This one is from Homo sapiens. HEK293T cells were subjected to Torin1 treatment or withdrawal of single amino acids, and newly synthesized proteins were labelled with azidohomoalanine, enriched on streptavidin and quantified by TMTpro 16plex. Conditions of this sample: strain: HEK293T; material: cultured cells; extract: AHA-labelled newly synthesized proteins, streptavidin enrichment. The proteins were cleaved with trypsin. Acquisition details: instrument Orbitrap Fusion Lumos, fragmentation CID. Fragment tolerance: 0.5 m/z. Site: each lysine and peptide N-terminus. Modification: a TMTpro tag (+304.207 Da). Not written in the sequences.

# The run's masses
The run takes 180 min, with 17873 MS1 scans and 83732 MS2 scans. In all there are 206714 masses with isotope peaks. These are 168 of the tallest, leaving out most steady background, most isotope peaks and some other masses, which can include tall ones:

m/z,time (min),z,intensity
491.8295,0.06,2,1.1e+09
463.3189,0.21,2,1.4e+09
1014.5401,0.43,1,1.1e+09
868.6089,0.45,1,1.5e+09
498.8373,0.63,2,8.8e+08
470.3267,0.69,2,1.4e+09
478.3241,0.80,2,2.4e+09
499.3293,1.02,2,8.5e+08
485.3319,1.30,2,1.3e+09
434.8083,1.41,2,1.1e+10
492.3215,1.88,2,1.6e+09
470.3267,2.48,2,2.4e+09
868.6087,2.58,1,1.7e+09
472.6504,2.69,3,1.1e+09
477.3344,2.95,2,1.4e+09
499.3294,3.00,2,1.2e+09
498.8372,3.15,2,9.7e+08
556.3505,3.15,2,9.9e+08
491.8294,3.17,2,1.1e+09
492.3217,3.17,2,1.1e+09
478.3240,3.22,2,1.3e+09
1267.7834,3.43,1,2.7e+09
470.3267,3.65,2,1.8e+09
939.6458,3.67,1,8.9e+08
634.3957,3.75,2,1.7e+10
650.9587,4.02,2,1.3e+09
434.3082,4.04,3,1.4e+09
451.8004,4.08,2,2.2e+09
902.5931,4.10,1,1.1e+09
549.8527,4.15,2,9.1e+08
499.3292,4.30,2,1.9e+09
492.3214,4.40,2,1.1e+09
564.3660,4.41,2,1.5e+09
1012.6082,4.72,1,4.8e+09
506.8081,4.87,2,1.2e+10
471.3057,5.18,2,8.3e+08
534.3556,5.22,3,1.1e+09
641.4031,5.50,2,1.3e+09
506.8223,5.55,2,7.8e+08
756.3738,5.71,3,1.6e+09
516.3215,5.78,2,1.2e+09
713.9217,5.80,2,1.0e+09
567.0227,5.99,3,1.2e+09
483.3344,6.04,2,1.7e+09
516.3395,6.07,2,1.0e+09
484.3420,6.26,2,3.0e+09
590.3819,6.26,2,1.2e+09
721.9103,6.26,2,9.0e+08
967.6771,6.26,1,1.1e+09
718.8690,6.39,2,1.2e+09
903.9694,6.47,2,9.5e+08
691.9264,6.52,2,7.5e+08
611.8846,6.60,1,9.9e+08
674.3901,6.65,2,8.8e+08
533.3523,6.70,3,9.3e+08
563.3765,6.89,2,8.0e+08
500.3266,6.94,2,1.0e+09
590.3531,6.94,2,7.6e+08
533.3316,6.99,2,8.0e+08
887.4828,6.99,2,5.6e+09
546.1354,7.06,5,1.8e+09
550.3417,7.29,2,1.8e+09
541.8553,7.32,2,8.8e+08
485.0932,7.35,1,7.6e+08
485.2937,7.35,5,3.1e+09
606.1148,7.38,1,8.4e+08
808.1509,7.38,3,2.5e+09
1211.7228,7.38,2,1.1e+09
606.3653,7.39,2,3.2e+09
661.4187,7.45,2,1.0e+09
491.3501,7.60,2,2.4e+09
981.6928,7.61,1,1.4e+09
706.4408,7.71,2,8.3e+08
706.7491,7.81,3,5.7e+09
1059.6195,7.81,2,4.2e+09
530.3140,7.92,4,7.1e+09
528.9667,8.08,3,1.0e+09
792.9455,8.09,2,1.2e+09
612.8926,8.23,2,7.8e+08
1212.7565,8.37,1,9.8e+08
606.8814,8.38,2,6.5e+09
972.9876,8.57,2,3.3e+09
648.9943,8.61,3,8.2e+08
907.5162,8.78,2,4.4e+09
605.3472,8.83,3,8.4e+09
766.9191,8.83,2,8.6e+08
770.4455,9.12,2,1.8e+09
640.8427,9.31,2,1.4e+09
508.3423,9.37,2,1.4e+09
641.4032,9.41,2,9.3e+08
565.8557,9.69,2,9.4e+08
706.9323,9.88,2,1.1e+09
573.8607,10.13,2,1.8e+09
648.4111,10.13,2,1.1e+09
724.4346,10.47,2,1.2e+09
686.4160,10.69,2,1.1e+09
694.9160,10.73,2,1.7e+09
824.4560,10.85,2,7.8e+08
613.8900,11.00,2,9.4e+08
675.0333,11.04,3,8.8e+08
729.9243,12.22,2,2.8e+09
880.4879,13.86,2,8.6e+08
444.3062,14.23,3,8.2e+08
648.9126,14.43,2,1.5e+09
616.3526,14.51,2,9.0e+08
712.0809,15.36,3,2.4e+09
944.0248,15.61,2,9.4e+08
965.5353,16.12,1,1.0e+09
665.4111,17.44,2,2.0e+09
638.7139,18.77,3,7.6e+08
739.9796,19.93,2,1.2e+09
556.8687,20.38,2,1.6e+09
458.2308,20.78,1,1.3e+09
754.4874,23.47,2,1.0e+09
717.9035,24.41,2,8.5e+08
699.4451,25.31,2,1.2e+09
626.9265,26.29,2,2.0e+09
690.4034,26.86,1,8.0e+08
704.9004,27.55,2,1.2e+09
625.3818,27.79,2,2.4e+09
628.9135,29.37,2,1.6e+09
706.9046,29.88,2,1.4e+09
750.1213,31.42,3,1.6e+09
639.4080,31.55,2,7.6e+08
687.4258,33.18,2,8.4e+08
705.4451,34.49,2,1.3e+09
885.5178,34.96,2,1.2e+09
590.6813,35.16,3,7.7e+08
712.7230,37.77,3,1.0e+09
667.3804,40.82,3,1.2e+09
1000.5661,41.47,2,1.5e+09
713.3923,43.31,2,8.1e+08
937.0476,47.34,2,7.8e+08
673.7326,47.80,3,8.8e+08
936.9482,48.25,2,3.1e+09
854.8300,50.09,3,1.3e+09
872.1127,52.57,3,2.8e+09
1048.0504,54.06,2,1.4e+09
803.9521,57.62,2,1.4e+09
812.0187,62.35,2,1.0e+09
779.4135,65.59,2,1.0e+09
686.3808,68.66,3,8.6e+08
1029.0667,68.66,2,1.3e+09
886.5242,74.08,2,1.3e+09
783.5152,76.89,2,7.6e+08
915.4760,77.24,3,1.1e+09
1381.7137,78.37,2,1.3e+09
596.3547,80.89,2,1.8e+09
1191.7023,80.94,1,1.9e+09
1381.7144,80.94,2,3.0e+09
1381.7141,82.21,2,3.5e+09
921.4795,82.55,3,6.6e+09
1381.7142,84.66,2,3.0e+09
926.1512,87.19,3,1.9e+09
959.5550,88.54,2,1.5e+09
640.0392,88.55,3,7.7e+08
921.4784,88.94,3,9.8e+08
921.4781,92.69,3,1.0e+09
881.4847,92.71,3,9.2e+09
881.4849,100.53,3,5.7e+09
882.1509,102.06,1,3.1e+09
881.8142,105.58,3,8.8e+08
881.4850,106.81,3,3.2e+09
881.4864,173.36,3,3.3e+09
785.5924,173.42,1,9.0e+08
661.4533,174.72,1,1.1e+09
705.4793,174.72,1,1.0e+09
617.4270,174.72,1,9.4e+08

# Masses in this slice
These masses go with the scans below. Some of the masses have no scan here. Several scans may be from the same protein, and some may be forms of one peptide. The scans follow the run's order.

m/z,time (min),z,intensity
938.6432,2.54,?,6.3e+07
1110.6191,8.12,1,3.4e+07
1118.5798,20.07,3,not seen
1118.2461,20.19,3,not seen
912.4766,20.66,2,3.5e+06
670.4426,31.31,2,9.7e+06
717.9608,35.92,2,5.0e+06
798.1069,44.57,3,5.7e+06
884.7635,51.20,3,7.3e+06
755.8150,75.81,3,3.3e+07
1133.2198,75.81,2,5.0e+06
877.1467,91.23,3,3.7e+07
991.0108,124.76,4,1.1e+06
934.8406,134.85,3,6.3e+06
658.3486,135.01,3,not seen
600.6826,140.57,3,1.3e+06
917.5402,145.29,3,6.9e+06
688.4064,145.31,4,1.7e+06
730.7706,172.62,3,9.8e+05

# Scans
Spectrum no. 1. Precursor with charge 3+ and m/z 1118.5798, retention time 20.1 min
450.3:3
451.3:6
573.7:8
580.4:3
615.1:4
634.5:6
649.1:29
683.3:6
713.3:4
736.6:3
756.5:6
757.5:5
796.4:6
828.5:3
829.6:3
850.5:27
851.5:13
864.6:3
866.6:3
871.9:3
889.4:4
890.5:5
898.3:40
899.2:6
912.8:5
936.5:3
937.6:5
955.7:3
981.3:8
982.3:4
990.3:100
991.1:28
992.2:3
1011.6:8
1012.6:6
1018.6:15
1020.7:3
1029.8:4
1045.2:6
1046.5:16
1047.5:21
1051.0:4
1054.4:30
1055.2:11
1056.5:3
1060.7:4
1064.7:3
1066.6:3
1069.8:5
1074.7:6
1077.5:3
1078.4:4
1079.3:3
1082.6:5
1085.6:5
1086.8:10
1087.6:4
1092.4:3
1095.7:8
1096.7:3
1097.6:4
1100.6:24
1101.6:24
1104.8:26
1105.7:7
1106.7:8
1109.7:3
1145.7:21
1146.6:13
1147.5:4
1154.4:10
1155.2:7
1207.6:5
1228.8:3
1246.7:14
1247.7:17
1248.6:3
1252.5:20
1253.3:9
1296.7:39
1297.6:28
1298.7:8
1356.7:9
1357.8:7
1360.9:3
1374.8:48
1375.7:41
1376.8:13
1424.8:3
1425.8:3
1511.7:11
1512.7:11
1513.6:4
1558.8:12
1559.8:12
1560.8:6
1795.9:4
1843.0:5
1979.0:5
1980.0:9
Peak annotations: 451.3: y1+; 580.4: y2+; 796.4: y4+; 1297.6: y9+; 1425.8: y10+; 1512.7: y11+; 1795.9: y14+; 898.3: y14++; 1980.0: y16+; 990.3: y16++; 1054.4: y17++; 1104.8: y18++; 1154.4: y19++; 1252.5: y21++; 1360.9: y23++; 634.5: b3+; 850.5: b5+; 1046.5: b7+; 1145.7: b8+; 1246.7: b9+; 1374.8: b10+; 1558.8: b12+; 828.5: b13++; 871.9: b14++; 1228.8: b9-H2O+; 1356.7: b10-H2O+; 1018.6: a7+; 851.5: b5+ isotope; 1146.6: b8+ isotope; 1298.7: y9+ isotope; 1375.7: b10+ isotope; 1513.6: y11+ isotope; 1559.8: b12+ isotope
Proposed sequence: TEVSEPVVTQPSPSVSQPSTSQ(deam)SEEK (low); alternatively TEVSEPVVTQPSPSVSQ(deam)PSTSQSEEK (very low); alternatively TEVSEPVVTQPSPSVSQPSTSQSEEK as its M+1 isotope (very low)

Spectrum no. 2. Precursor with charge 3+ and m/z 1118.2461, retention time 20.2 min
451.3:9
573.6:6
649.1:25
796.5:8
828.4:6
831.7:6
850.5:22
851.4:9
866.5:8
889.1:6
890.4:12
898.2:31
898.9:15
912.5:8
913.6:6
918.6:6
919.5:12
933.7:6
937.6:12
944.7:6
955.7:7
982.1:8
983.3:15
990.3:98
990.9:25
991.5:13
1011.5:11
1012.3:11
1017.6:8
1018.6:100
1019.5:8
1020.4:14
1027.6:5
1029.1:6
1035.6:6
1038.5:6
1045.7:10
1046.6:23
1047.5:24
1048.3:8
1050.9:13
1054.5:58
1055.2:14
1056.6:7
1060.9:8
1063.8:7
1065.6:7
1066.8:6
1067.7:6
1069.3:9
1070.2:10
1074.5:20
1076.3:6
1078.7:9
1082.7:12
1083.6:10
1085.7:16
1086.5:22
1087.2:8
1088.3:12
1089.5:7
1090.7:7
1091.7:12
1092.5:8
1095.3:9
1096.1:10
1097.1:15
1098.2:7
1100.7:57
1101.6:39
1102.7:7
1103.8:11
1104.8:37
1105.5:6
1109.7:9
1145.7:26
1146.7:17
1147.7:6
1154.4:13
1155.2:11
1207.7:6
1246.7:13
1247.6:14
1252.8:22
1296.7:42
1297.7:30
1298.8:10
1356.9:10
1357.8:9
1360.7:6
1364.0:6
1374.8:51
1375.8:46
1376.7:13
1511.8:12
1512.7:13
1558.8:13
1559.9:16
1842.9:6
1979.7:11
Peak annotations: 451.3: y1+; 796.5: y4+; 1011.5: y6+; 1296.7: y9+; 649.1: y9++; 1511.8: y11+; 898.2: y14++; 990.3: y16++; 1054.5: y17++; 1104.8: y18++; 1154.4: y19++; 850.5: b5+; 1046.6: b7+; 1145.7: b8+; 1246.7: b9+; 1374.8: b10+; 1558.8: b12+; 828.4: b13++; 1029.1: b17++; 889.1: y14-H2O++; 912.5: b15-H2O++; 919.5: a6+; 1018.6: a7+; 851.4: b5+ isotope; 1146.7: b8+ isotope; 1297.7: y9+ isotope; 1375.8: b10+ isotope; 1512.7: y11+ isotope; 1559.9: b12+ isotope
Proposed sequence: TEVSEPVVTQPSPSVSQPSTSQSEEK (fairly high)

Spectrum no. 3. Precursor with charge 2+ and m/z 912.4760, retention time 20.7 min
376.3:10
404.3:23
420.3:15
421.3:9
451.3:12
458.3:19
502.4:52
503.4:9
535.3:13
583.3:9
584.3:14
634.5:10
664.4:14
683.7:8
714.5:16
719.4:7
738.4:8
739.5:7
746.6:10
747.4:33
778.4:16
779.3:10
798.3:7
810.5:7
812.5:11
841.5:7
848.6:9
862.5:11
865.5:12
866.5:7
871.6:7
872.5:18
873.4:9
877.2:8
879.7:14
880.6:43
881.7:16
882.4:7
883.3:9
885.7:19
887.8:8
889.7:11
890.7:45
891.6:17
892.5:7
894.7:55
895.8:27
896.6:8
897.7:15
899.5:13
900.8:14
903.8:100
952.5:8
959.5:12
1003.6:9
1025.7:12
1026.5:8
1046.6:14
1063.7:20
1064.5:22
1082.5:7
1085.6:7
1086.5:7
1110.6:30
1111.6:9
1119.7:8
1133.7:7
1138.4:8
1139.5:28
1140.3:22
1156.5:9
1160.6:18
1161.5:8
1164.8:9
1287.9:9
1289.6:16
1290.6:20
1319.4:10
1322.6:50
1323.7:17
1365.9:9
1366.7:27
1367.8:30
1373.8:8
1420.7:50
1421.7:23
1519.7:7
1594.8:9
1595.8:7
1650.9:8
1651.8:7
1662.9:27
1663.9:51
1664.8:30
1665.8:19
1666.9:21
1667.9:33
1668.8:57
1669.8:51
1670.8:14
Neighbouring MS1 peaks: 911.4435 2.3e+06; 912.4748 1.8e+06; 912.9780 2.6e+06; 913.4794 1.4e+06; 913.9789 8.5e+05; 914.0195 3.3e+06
Peak annotations: 502.4: y4+; 714.5: y6+; 872.5: y8+; 959.5: y9+; 1046.6: y10+; 1160.6: y11+; 1289.6: y12+; 1420.7: y13+; 404.3: b1+; 535.3: b2+; 664.4: b3+; 778.4: b4+; 865.5: b5+; 952.5: b6+; 1110.6: b8+; 1322.6: b10+; 376.3: a1+; 1082.5: a8+; 903.8: precursor-H2O++; 503.4: y4+ isotope; 779.3: b4+ isotope; 866.5: b5+ isotope; 873.4: y8+ isotope; 1111.6: b8+ isotope; 1161.5: y11+ isotope; 1323.7: b10+ isotope; 1421.7: y13+ isotope
Proposed sequence: VMENSSGTPDILTR (high)

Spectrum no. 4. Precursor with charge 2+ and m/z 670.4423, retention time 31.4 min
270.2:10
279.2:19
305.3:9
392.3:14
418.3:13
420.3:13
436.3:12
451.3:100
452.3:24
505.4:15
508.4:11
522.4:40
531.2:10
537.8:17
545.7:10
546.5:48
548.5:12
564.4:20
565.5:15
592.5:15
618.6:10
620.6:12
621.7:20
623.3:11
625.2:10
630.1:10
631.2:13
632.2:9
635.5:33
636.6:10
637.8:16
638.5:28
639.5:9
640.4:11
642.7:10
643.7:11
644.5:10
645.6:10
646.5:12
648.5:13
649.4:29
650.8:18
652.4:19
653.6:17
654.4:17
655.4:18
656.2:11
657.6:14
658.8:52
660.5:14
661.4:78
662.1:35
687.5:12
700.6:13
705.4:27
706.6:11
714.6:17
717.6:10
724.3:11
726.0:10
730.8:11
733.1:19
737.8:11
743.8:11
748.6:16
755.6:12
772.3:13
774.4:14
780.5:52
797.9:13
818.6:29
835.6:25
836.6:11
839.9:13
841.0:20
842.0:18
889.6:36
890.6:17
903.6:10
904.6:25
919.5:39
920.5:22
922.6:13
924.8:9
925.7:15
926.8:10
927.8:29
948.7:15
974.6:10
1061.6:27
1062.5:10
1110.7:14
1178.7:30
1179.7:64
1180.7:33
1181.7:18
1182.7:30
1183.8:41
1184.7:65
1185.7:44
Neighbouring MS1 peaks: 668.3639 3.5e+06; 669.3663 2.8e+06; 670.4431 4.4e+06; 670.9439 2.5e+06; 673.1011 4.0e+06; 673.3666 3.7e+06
Peak annotations: 451.3: y1+; 522.4: y2+; 635.5: y3+; 748.6: y4+; 835.6: y5+; 418.3: y5++; 948.7: y6+; 392.3: b1+; 505.4: b2+; 592.5: b3+; 705.4: b4+; 818.6: b5+; 889.6: b6+; 564.4: a3+; 661.4: precursor-H2O++; 452.3: y1+ isotope; 636.6: y3+ isotope; 706.6: b4+ isotope; 836.6: y5+ isotope; 890.6: b6+ isotope
Proposed sequence: SLSLLAK (fairly high)

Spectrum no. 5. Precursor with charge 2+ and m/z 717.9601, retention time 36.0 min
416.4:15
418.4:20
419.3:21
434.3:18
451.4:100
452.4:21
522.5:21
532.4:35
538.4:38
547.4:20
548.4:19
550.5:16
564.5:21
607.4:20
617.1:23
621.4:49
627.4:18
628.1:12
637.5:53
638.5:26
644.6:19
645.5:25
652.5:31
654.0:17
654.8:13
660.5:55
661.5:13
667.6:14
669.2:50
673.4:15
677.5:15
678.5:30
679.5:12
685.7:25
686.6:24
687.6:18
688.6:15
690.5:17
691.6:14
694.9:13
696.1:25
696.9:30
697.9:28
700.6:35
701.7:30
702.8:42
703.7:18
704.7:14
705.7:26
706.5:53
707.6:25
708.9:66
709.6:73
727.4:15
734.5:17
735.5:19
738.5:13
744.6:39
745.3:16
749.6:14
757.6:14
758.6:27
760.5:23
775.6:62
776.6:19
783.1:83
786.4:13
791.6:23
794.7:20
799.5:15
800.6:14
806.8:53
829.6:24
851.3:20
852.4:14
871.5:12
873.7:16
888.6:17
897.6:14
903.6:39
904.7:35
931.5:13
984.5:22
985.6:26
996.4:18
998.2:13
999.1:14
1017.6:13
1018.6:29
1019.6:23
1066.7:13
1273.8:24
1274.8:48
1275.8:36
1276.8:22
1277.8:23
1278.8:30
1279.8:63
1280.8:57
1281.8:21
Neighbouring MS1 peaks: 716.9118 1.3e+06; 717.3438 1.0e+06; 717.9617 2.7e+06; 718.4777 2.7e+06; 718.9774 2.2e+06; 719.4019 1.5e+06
Peak annotations: 451.4: y1+; 564.5: y2+; 678.5: y3+; 775.6: y4+; 888.6: y5+; 434.3: b1+; 547.4: b2+; 660.5: b3+; 757.6: b4+; 871.5: b5+; 984.5: b6+; 708.9: precursor-H2O++; 452.4: y1+ isotope; 661.5: b3+ isotope; 679.5: y3+ isotope; 776.6: y4+ isotope
Proposed sequence: EILPNLK (high)

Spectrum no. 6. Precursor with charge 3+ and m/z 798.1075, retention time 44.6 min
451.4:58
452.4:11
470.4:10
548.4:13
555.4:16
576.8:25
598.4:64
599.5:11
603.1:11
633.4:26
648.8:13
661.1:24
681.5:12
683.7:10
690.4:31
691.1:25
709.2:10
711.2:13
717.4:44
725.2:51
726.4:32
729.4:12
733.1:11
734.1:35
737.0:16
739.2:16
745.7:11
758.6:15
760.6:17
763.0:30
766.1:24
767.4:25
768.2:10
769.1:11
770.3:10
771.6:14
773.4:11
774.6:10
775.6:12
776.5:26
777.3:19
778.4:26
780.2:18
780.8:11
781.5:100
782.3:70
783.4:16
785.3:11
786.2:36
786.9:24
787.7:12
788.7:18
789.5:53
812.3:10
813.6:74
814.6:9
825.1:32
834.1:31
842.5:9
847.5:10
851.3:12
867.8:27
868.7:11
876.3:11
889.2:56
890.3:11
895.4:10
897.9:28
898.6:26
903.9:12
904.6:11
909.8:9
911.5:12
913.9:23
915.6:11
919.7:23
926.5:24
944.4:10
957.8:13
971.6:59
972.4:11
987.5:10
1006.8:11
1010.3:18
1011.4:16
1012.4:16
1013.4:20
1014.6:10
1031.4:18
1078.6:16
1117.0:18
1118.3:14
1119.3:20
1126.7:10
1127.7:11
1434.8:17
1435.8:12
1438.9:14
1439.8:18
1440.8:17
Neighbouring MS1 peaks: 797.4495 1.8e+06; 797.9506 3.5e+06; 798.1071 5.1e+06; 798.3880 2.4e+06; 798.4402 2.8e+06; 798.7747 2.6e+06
Peak annotations: 451.4: y1+; 598.4: y2+; 926.5: y5+; 1013.4: y6+; 1127.7: y7+; 919.7: y13++; 555.4: b2+; 767.4: b4+; 576.8: b7++; 633.4: b8++; 690.4: b9++; 734.1: b10++; 834.1: b12++; 971.6: b14++; 781.5: b11-H2O++; 825.1: b12-H2O++; 889.2: b13-H2O++; 813.6: y4+ or y11++; 452.4: y1+ isotope; 599.5: y2+ isotope; 768.2: b4+ isotope; 1014.6: y6+ isotope
Proposed sequence: HLPDQEQLNSLSQFK (high)

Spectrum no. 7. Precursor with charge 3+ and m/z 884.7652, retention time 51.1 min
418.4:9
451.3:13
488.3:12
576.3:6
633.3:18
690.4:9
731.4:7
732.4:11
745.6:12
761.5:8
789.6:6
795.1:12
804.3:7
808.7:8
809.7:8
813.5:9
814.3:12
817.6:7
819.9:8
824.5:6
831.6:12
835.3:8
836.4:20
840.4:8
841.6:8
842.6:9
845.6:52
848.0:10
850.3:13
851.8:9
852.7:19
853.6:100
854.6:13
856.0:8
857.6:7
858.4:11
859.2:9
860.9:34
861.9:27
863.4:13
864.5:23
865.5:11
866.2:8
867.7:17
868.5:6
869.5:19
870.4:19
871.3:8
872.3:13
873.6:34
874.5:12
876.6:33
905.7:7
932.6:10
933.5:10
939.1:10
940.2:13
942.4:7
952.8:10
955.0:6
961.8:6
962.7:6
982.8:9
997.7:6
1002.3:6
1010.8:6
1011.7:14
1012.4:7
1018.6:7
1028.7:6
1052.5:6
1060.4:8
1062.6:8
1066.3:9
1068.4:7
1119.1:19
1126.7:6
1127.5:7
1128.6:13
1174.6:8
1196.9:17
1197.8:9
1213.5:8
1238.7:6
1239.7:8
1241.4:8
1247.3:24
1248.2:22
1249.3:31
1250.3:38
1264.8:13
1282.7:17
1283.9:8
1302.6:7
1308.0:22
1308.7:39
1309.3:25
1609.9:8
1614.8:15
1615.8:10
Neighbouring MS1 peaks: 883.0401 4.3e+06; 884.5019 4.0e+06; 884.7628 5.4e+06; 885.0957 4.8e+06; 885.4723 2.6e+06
Peak annotations: -
Proposed sequence: unassigned

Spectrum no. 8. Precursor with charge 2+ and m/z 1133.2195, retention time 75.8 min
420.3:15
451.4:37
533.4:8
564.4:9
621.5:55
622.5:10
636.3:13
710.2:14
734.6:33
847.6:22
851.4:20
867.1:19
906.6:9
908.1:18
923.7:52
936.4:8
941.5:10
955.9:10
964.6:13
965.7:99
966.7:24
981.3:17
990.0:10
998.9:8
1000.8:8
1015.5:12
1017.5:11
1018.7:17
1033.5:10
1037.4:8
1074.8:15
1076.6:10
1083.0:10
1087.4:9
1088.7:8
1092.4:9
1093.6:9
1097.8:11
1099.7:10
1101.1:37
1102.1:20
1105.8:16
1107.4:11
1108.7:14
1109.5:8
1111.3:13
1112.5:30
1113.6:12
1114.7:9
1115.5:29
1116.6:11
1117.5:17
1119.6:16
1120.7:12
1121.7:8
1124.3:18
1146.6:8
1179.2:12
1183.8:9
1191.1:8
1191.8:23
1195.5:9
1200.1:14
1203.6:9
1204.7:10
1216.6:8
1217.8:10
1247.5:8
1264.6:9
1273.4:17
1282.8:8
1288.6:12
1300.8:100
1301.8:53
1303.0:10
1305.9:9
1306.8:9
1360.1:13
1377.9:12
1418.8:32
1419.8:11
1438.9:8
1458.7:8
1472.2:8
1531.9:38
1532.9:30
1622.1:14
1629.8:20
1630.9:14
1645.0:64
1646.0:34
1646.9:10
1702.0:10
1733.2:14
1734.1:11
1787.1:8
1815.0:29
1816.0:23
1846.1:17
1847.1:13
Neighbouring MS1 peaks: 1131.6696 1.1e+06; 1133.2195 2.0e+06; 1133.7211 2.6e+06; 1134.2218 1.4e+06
Peak annotations: 451.4: y1+; 564.4: y2+; 621.5: y3+; 734.6: y4+; 847.6: y5+; 1074.8: y7+; 1203.6: y8+; 1300.8: y9+; 1733.2: y10+; 867.1: y10++; 1846.1: y11+; 923.7: y11++; 420.3: b1+; 533.4: b2+; 965.7: b3+; 1191.8: b5+; 1305.9: b6+; 1418.8: b7+; 1531.9: b8+; 1645.0: b9+; 1702.0: b10+; 1815.0: b11+; 1282.8: y9-H2O+; 1288.6: b6-NH3+; 1124.3: precursor-H2O++; 622.5: y3+ isotope; 966.7: b3+ isotope; 1301.8: y9+ isotope; 1306.8: b6+ isotope; 1419.8: b7+ isotope; 1532.9: b8+ isotope; 1646.0: b9+ isotope; 1734.1: y10+ isotope; 1816.0: b11+ isotope; 1847.1: y11+ isotope
Proposed sequence: DIKPENLLLGLK (high)

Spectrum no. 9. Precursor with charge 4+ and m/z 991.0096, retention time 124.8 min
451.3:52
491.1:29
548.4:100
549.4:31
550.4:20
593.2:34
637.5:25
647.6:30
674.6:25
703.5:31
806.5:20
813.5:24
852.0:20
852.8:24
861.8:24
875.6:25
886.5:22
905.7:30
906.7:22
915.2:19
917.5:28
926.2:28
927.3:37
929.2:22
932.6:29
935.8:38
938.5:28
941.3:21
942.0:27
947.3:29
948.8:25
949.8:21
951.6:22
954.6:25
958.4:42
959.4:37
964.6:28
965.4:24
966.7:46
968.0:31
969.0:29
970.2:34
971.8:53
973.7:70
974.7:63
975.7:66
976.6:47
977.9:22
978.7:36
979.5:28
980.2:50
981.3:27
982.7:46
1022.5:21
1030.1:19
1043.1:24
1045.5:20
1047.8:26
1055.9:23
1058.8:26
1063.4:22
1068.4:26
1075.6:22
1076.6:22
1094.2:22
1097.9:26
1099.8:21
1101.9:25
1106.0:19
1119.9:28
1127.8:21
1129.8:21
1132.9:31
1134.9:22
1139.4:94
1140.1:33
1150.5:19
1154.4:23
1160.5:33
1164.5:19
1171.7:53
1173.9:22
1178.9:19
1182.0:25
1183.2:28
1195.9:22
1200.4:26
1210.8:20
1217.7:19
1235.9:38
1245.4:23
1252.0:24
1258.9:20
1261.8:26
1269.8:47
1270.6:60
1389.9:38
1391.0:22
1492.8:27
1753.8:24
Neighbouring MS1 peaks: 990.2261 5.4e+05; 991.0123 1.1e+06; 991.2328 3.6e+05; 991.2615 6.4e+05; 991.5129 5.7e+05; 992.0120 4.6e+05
Peak annotations: 451.3: y1+; 548.4: y2+; 491.1: y3++; 1127.8: y4+; 674.6: y6++; 1139.4: y25+++; 1075.6: b8+; 1235.9: b20++; 813.5: b6-H2O+; 982.7: b16-H2O++; 861.8: b14++ or y10++; 926.2: b15++ or y11++; 1055.9: b17++ or y13++; 549.4: y2+ isotope
Proposed sequence: PSGTPSDEGISYILEMEEETSGYGFKPK (high)

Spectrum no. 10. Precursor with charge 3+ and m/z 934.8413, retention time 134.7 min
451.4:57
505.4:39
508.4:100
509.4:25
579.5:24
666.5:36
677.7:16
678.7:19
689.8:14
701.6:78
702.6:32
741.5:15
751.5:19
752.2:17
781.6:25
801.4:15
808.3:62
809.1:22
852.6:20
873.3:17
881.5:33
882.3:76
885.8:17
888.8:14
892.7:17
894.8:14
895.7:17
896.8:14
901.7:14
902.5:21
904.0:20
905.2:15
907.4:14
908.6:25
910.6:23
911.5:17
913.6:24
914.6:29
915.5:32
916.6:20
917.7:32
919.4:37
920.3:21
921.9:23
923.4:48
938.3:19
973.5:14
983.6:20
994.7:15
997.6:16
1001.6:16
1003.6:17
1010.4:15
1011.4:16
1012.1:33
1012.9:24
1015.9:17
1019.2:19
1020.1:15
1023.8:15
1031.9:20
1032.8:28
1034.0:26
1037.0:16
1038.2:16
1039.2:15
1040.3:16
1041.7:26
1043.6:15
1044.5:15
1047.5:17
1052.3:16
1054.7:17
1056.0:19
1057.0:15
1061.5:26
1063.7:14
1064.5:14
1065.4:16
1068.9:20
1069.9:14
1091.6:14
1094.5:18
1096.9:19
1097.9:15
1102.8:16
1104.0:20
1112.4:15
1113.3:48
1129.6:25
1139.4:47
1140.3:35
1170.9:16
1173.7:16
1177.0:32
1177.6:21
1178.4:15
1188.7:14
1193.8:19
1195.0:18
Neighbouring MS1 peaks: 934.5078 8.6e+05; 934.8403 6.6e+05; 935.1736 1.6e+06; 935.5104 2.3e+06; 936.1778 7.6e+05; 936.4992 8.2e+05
Peak annotations: 451.4: y1+; 508.4: y2+; 579.5: y3+; 666.5: y4+; 781.6: y5+; 1041.7: y7+; 1188.7: y8+; 505.4: b2+; 701.6: b4+; 913.6: b6+; 751.5: b12++; 808.3: b13++; 881.5: b14++; 938.3: b15++; 1177.0: b20++; 910.6: y6-H2O+; 509.4: y2+ isotope; 702.6: b4+ isotope; 911.5: y6-H2O+ isotope
Proposed sequence: TVPVPDTGDSVELFIFDSAGK (high)

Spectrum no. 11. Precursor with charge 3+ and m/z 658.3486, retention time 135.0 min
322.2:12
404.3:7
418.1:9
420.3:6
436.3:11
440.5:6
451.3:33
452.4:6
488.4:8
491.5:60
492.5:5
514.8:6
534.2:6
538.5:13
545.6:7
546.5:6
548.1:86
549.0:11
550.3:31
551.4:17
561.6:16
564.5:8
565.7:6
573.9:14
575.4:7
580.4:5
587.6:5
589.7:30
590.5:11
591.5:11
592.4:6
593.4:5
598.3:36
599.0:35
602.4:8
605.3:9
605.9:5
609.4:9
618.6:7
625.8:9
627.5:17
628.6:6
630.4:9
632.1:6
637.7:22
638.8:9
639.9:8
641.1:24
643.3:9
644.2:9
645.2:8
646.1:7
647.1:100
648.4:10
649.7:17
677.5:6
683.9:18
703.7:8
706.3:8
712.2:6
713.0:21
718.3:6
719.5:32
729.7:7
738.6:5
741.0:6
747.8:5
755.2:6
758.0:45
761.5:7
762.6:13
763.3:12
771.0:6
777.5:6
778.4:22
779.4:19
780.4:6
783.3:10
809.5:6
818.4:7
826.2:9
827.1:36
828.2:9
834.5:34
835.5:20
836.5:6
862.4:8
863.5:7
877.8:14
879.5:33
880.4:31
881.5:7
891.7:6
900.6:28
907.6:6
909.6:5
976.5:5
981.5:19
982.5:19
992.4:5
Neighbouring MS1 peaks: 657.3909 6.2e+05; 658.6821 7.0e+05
Peak annotations: 322.2: y2+; 436.3: y3+; 550.3: y4+; 778.4: y6+; 879.5: y7+; 404.3: b1+; 719.5: b4+; 834.5: b5+; 981.5: b6+; 548.1: b7++; 598.3: b8++; 862.4: y7-NH3+; 647.1: b9-H2O++; 491.5: b6++ or b2+; 835.5: b5+ isotope
Proposed sequence: VSVEDFLTDLNNFR (high)

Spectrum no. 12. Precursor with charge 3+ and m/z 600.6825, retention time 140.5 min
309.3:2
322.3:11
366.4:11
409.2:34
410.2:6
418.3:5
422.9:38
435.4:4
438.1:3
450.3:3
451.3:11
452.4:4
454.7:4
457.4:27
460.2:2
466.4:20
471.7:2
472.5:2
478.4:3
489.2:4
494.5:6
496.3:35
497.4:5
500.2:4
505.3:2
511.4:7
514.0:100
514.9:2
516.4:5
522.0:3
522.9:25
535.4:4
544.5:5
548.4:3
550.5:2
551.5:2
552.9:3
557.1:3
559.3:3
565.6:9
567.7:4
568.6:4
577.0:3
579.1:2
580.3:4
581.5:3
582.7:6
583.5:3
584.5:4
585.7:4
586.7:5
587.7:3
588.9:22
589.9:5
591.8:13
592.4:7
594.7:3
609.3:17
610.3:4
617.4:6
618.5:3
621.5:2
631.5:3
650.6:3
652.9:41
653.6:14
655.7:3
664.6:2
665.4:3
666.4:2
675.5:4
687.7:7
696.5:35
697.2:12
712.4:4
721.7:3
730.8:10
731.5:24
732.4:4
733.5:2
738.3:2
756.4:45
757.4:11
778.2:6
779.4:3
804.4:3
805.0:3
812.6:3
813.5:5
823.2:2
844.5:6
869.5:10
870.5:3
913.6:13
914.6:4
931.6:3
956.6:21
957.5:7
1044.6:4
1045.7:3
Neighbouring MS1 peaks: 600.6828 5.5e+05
Peak annotations: 322.3: y2+; 409.2: y3+; 496.3: y4+; 609.3: y5+; 756.4: y6+; 869.5: y7+; 956.6: y8+; 418.3: b1+; 617.4: b3+; 731.5: b4+; 366.4: b4++; 844.5: b5+; 422.9: b5++; 931.6: b6+; 466.4: b6++; 1044.6: b7+; 522.9: b7++; 652.9: b9++; 696.5: b10++; 913.6: b6-H2O+; 457.4: b6-H2O++; 514.0: b7-H2O++; 410.2: y3+ isotope; 497.4: y4+ isotope; 610.3: y5+ isotope; 618.5: b3+ isotope; 732.4: b4+ isotope; 757.4: y6+ isotope; 870.5: y7+ isotope; 957.5: y8+ isotope; 1045.7: b7+ isotope
Proposed sequence: IAQNLSIFLSSFR (high)

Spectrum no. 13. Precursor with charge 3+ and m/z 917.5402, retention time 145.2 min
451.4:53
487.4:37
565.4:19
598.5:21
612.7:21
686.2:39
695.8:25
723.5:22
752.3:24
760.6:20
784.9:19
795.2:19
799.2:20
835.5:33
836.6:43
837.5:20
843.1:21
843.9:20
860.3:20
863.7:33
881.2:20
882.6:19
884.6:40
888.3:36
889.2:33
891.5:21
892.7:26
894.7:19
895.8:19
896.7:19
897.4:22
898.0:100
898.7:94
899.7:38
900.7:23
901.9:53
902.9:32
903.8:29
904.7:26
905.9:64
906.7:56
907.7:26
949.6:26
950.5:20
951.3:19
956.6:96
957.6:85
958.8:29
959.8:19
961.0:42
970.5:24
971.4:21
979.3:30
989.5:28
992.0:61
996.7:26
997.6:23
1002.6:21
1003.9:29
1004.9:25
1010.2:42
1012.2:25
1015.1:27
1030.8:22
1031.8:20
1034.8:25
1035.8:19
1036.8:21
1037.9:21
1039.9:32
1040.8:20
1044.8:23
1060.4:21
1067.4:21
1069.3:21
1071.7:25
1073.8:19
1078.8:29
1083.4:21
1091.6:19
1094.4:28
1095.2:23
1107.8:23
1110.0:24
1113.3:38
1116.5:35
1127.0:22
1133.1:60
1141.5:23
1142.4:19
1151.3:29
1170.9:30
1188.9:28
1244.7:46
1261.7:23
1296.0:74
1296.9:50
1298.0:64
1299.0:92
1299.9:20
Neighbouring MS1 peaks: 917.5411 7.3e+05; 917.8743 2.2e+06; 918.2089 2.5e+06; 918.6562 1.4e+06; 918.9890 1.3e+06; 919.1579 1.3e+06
Peak annotations: 487.4: y4+; 760.6: y7+; 956.6: y9+; 901.9: y14++; 723.5: b4+; 836.6: b5+; 949.6: b6+; 1036.8: b7+; 898.0: b11++; 1133.1: b16++; 837.5: b5+ isotope; 950.5: b6+ isotope
Proposed sequence: AFEALLSNIVKPVASDIQAR (fairly high)

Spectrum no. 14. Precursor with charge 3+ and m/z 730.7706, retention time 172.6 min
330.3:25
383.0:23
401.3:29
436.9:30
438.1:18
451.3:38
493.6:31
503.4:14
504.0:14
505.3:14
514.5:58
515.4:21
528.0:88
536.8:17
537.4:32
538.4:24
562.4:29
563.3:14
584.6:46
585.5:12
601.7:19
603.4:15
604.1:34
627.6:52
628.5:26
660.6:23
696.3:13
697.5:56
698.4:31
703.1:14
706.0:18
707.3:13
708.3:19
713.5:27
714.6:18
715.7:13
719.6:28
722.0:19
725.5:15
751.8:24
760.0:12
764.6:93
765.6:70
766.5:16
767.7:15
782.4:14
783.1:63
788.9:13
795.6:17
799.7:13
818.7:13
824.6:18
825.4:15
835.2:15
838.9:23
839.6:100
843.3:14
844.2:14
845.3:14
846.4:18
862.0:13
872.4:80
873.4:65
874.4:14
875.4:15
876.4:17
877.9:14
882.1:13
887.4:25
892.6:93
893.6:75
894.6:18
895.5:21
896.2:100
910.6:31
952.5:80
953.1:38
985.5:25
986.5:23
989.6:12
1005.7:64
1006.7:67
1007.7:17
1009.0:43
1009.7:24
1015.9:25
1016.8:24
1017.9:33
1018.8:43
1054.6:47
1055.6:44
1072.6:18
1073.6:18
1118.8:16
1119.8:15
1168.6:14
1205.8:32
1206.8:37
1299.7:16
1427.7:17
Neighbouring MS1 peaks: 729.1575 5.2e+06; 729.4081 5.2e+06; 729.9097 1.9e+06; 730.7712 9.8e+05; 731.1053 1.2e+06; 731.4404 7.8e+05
Peak annotations: 401.3: y3+; 514.5: y4+; 627.6: y5+; 764.6: y6+; 383.0: y6++; 892.6: y7+; 1005.7: y8+; 503.4: y8++; 1118.8: y9+; 1205.8: y10+; 603.4: y10++; 505.3: b2+; 562.4: b3+; 725.5: b4+; 872.4: b5+; 985.5: b6+; 1072.6: b7+; 782.4: b11++; 952.5: b14++; 1009.0: b15++; 1054.6: b7-H2O+; 584.6: b8-H2O++; 515.4: y4+ isotope; 563.3: b3+ isotope; 628.5: y5+ isotope; 1119.8: y9+ isotope
Proposed sequence: AEGYFISILQHLLLIR (high)

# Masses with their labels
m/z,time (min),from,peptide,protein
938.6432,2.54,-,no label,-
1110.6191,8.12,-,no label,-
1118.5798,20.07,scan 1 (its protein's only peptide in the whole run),TEVSEPVVTQPSPSVSQPSTSQ(deam)SEEK (modification uncertain),ZFAND5 (rests on one peptide)
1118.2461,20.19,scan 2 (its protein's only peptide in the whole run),TEVSEPVVTQPSPSVSQPSTSQSEEK,ZFAND5 (rests on one peptide)
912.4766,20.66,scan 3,VMENSSGTPDILTR,AURKB
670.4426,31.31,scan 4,SLSLLAK,DIAPH3 (or a close relative)
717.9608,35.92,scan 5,EILPNLK,DIAPH3
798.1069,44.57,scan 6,HLPDQEQLNSLSQFK,DIAPH3
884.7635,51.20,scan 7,no label,-
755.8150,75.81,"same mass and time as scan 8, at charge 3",DIKPENLLLGLK,AURKB
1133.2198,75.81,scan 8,DIKPENLLLGLK,AURKB
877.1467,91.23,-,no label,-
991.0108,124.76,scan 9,PSGTPSDEGISYILEMEEETSGYGFKPK,FNDC3A
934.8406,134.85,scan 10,TVPVPDTGDSVELFIFDSAGK,IFT27
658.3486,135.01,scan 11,VSVEDFLTDLNNFR,DIAPH3
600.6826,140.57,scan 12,IAQNLSIFLSSFR,DIAPH3
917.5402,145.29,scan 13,AFEALLSNIVKPVASDIQAR,FNDC3A
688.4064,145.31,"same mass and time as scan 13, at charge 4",AFEALLSNIVKPVASDIQAR,FNDC3A
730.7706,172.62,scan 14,AEGYFISILQHLLLIR,DIAPH3

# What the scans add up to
- Scans 3 and 8: 2 peptides of Aurora kinase B (AURKB, Q96GD4). These scans cover residues 57-70 and 200-211 of its 344 residues.
- Scans 4, 5, 6, 11, 12 and 14: 6 peptides of Protein diaphanous homolog 3 (DIAPH3, Q9NSV4). These scans cover residues 269-275, 372-378, 433-448, 719-731, 760-774 and 992-1005 of its 1193 residues. 1 of the peptides could also come from a close relative.
- Scans 9 and 13: 2 peptides of Fibronectin type-III domain-containing protein 3A (FNDC3A, Q9Y2H6). These scans cover residues 261-280 and 490-517 of its 1198 residues.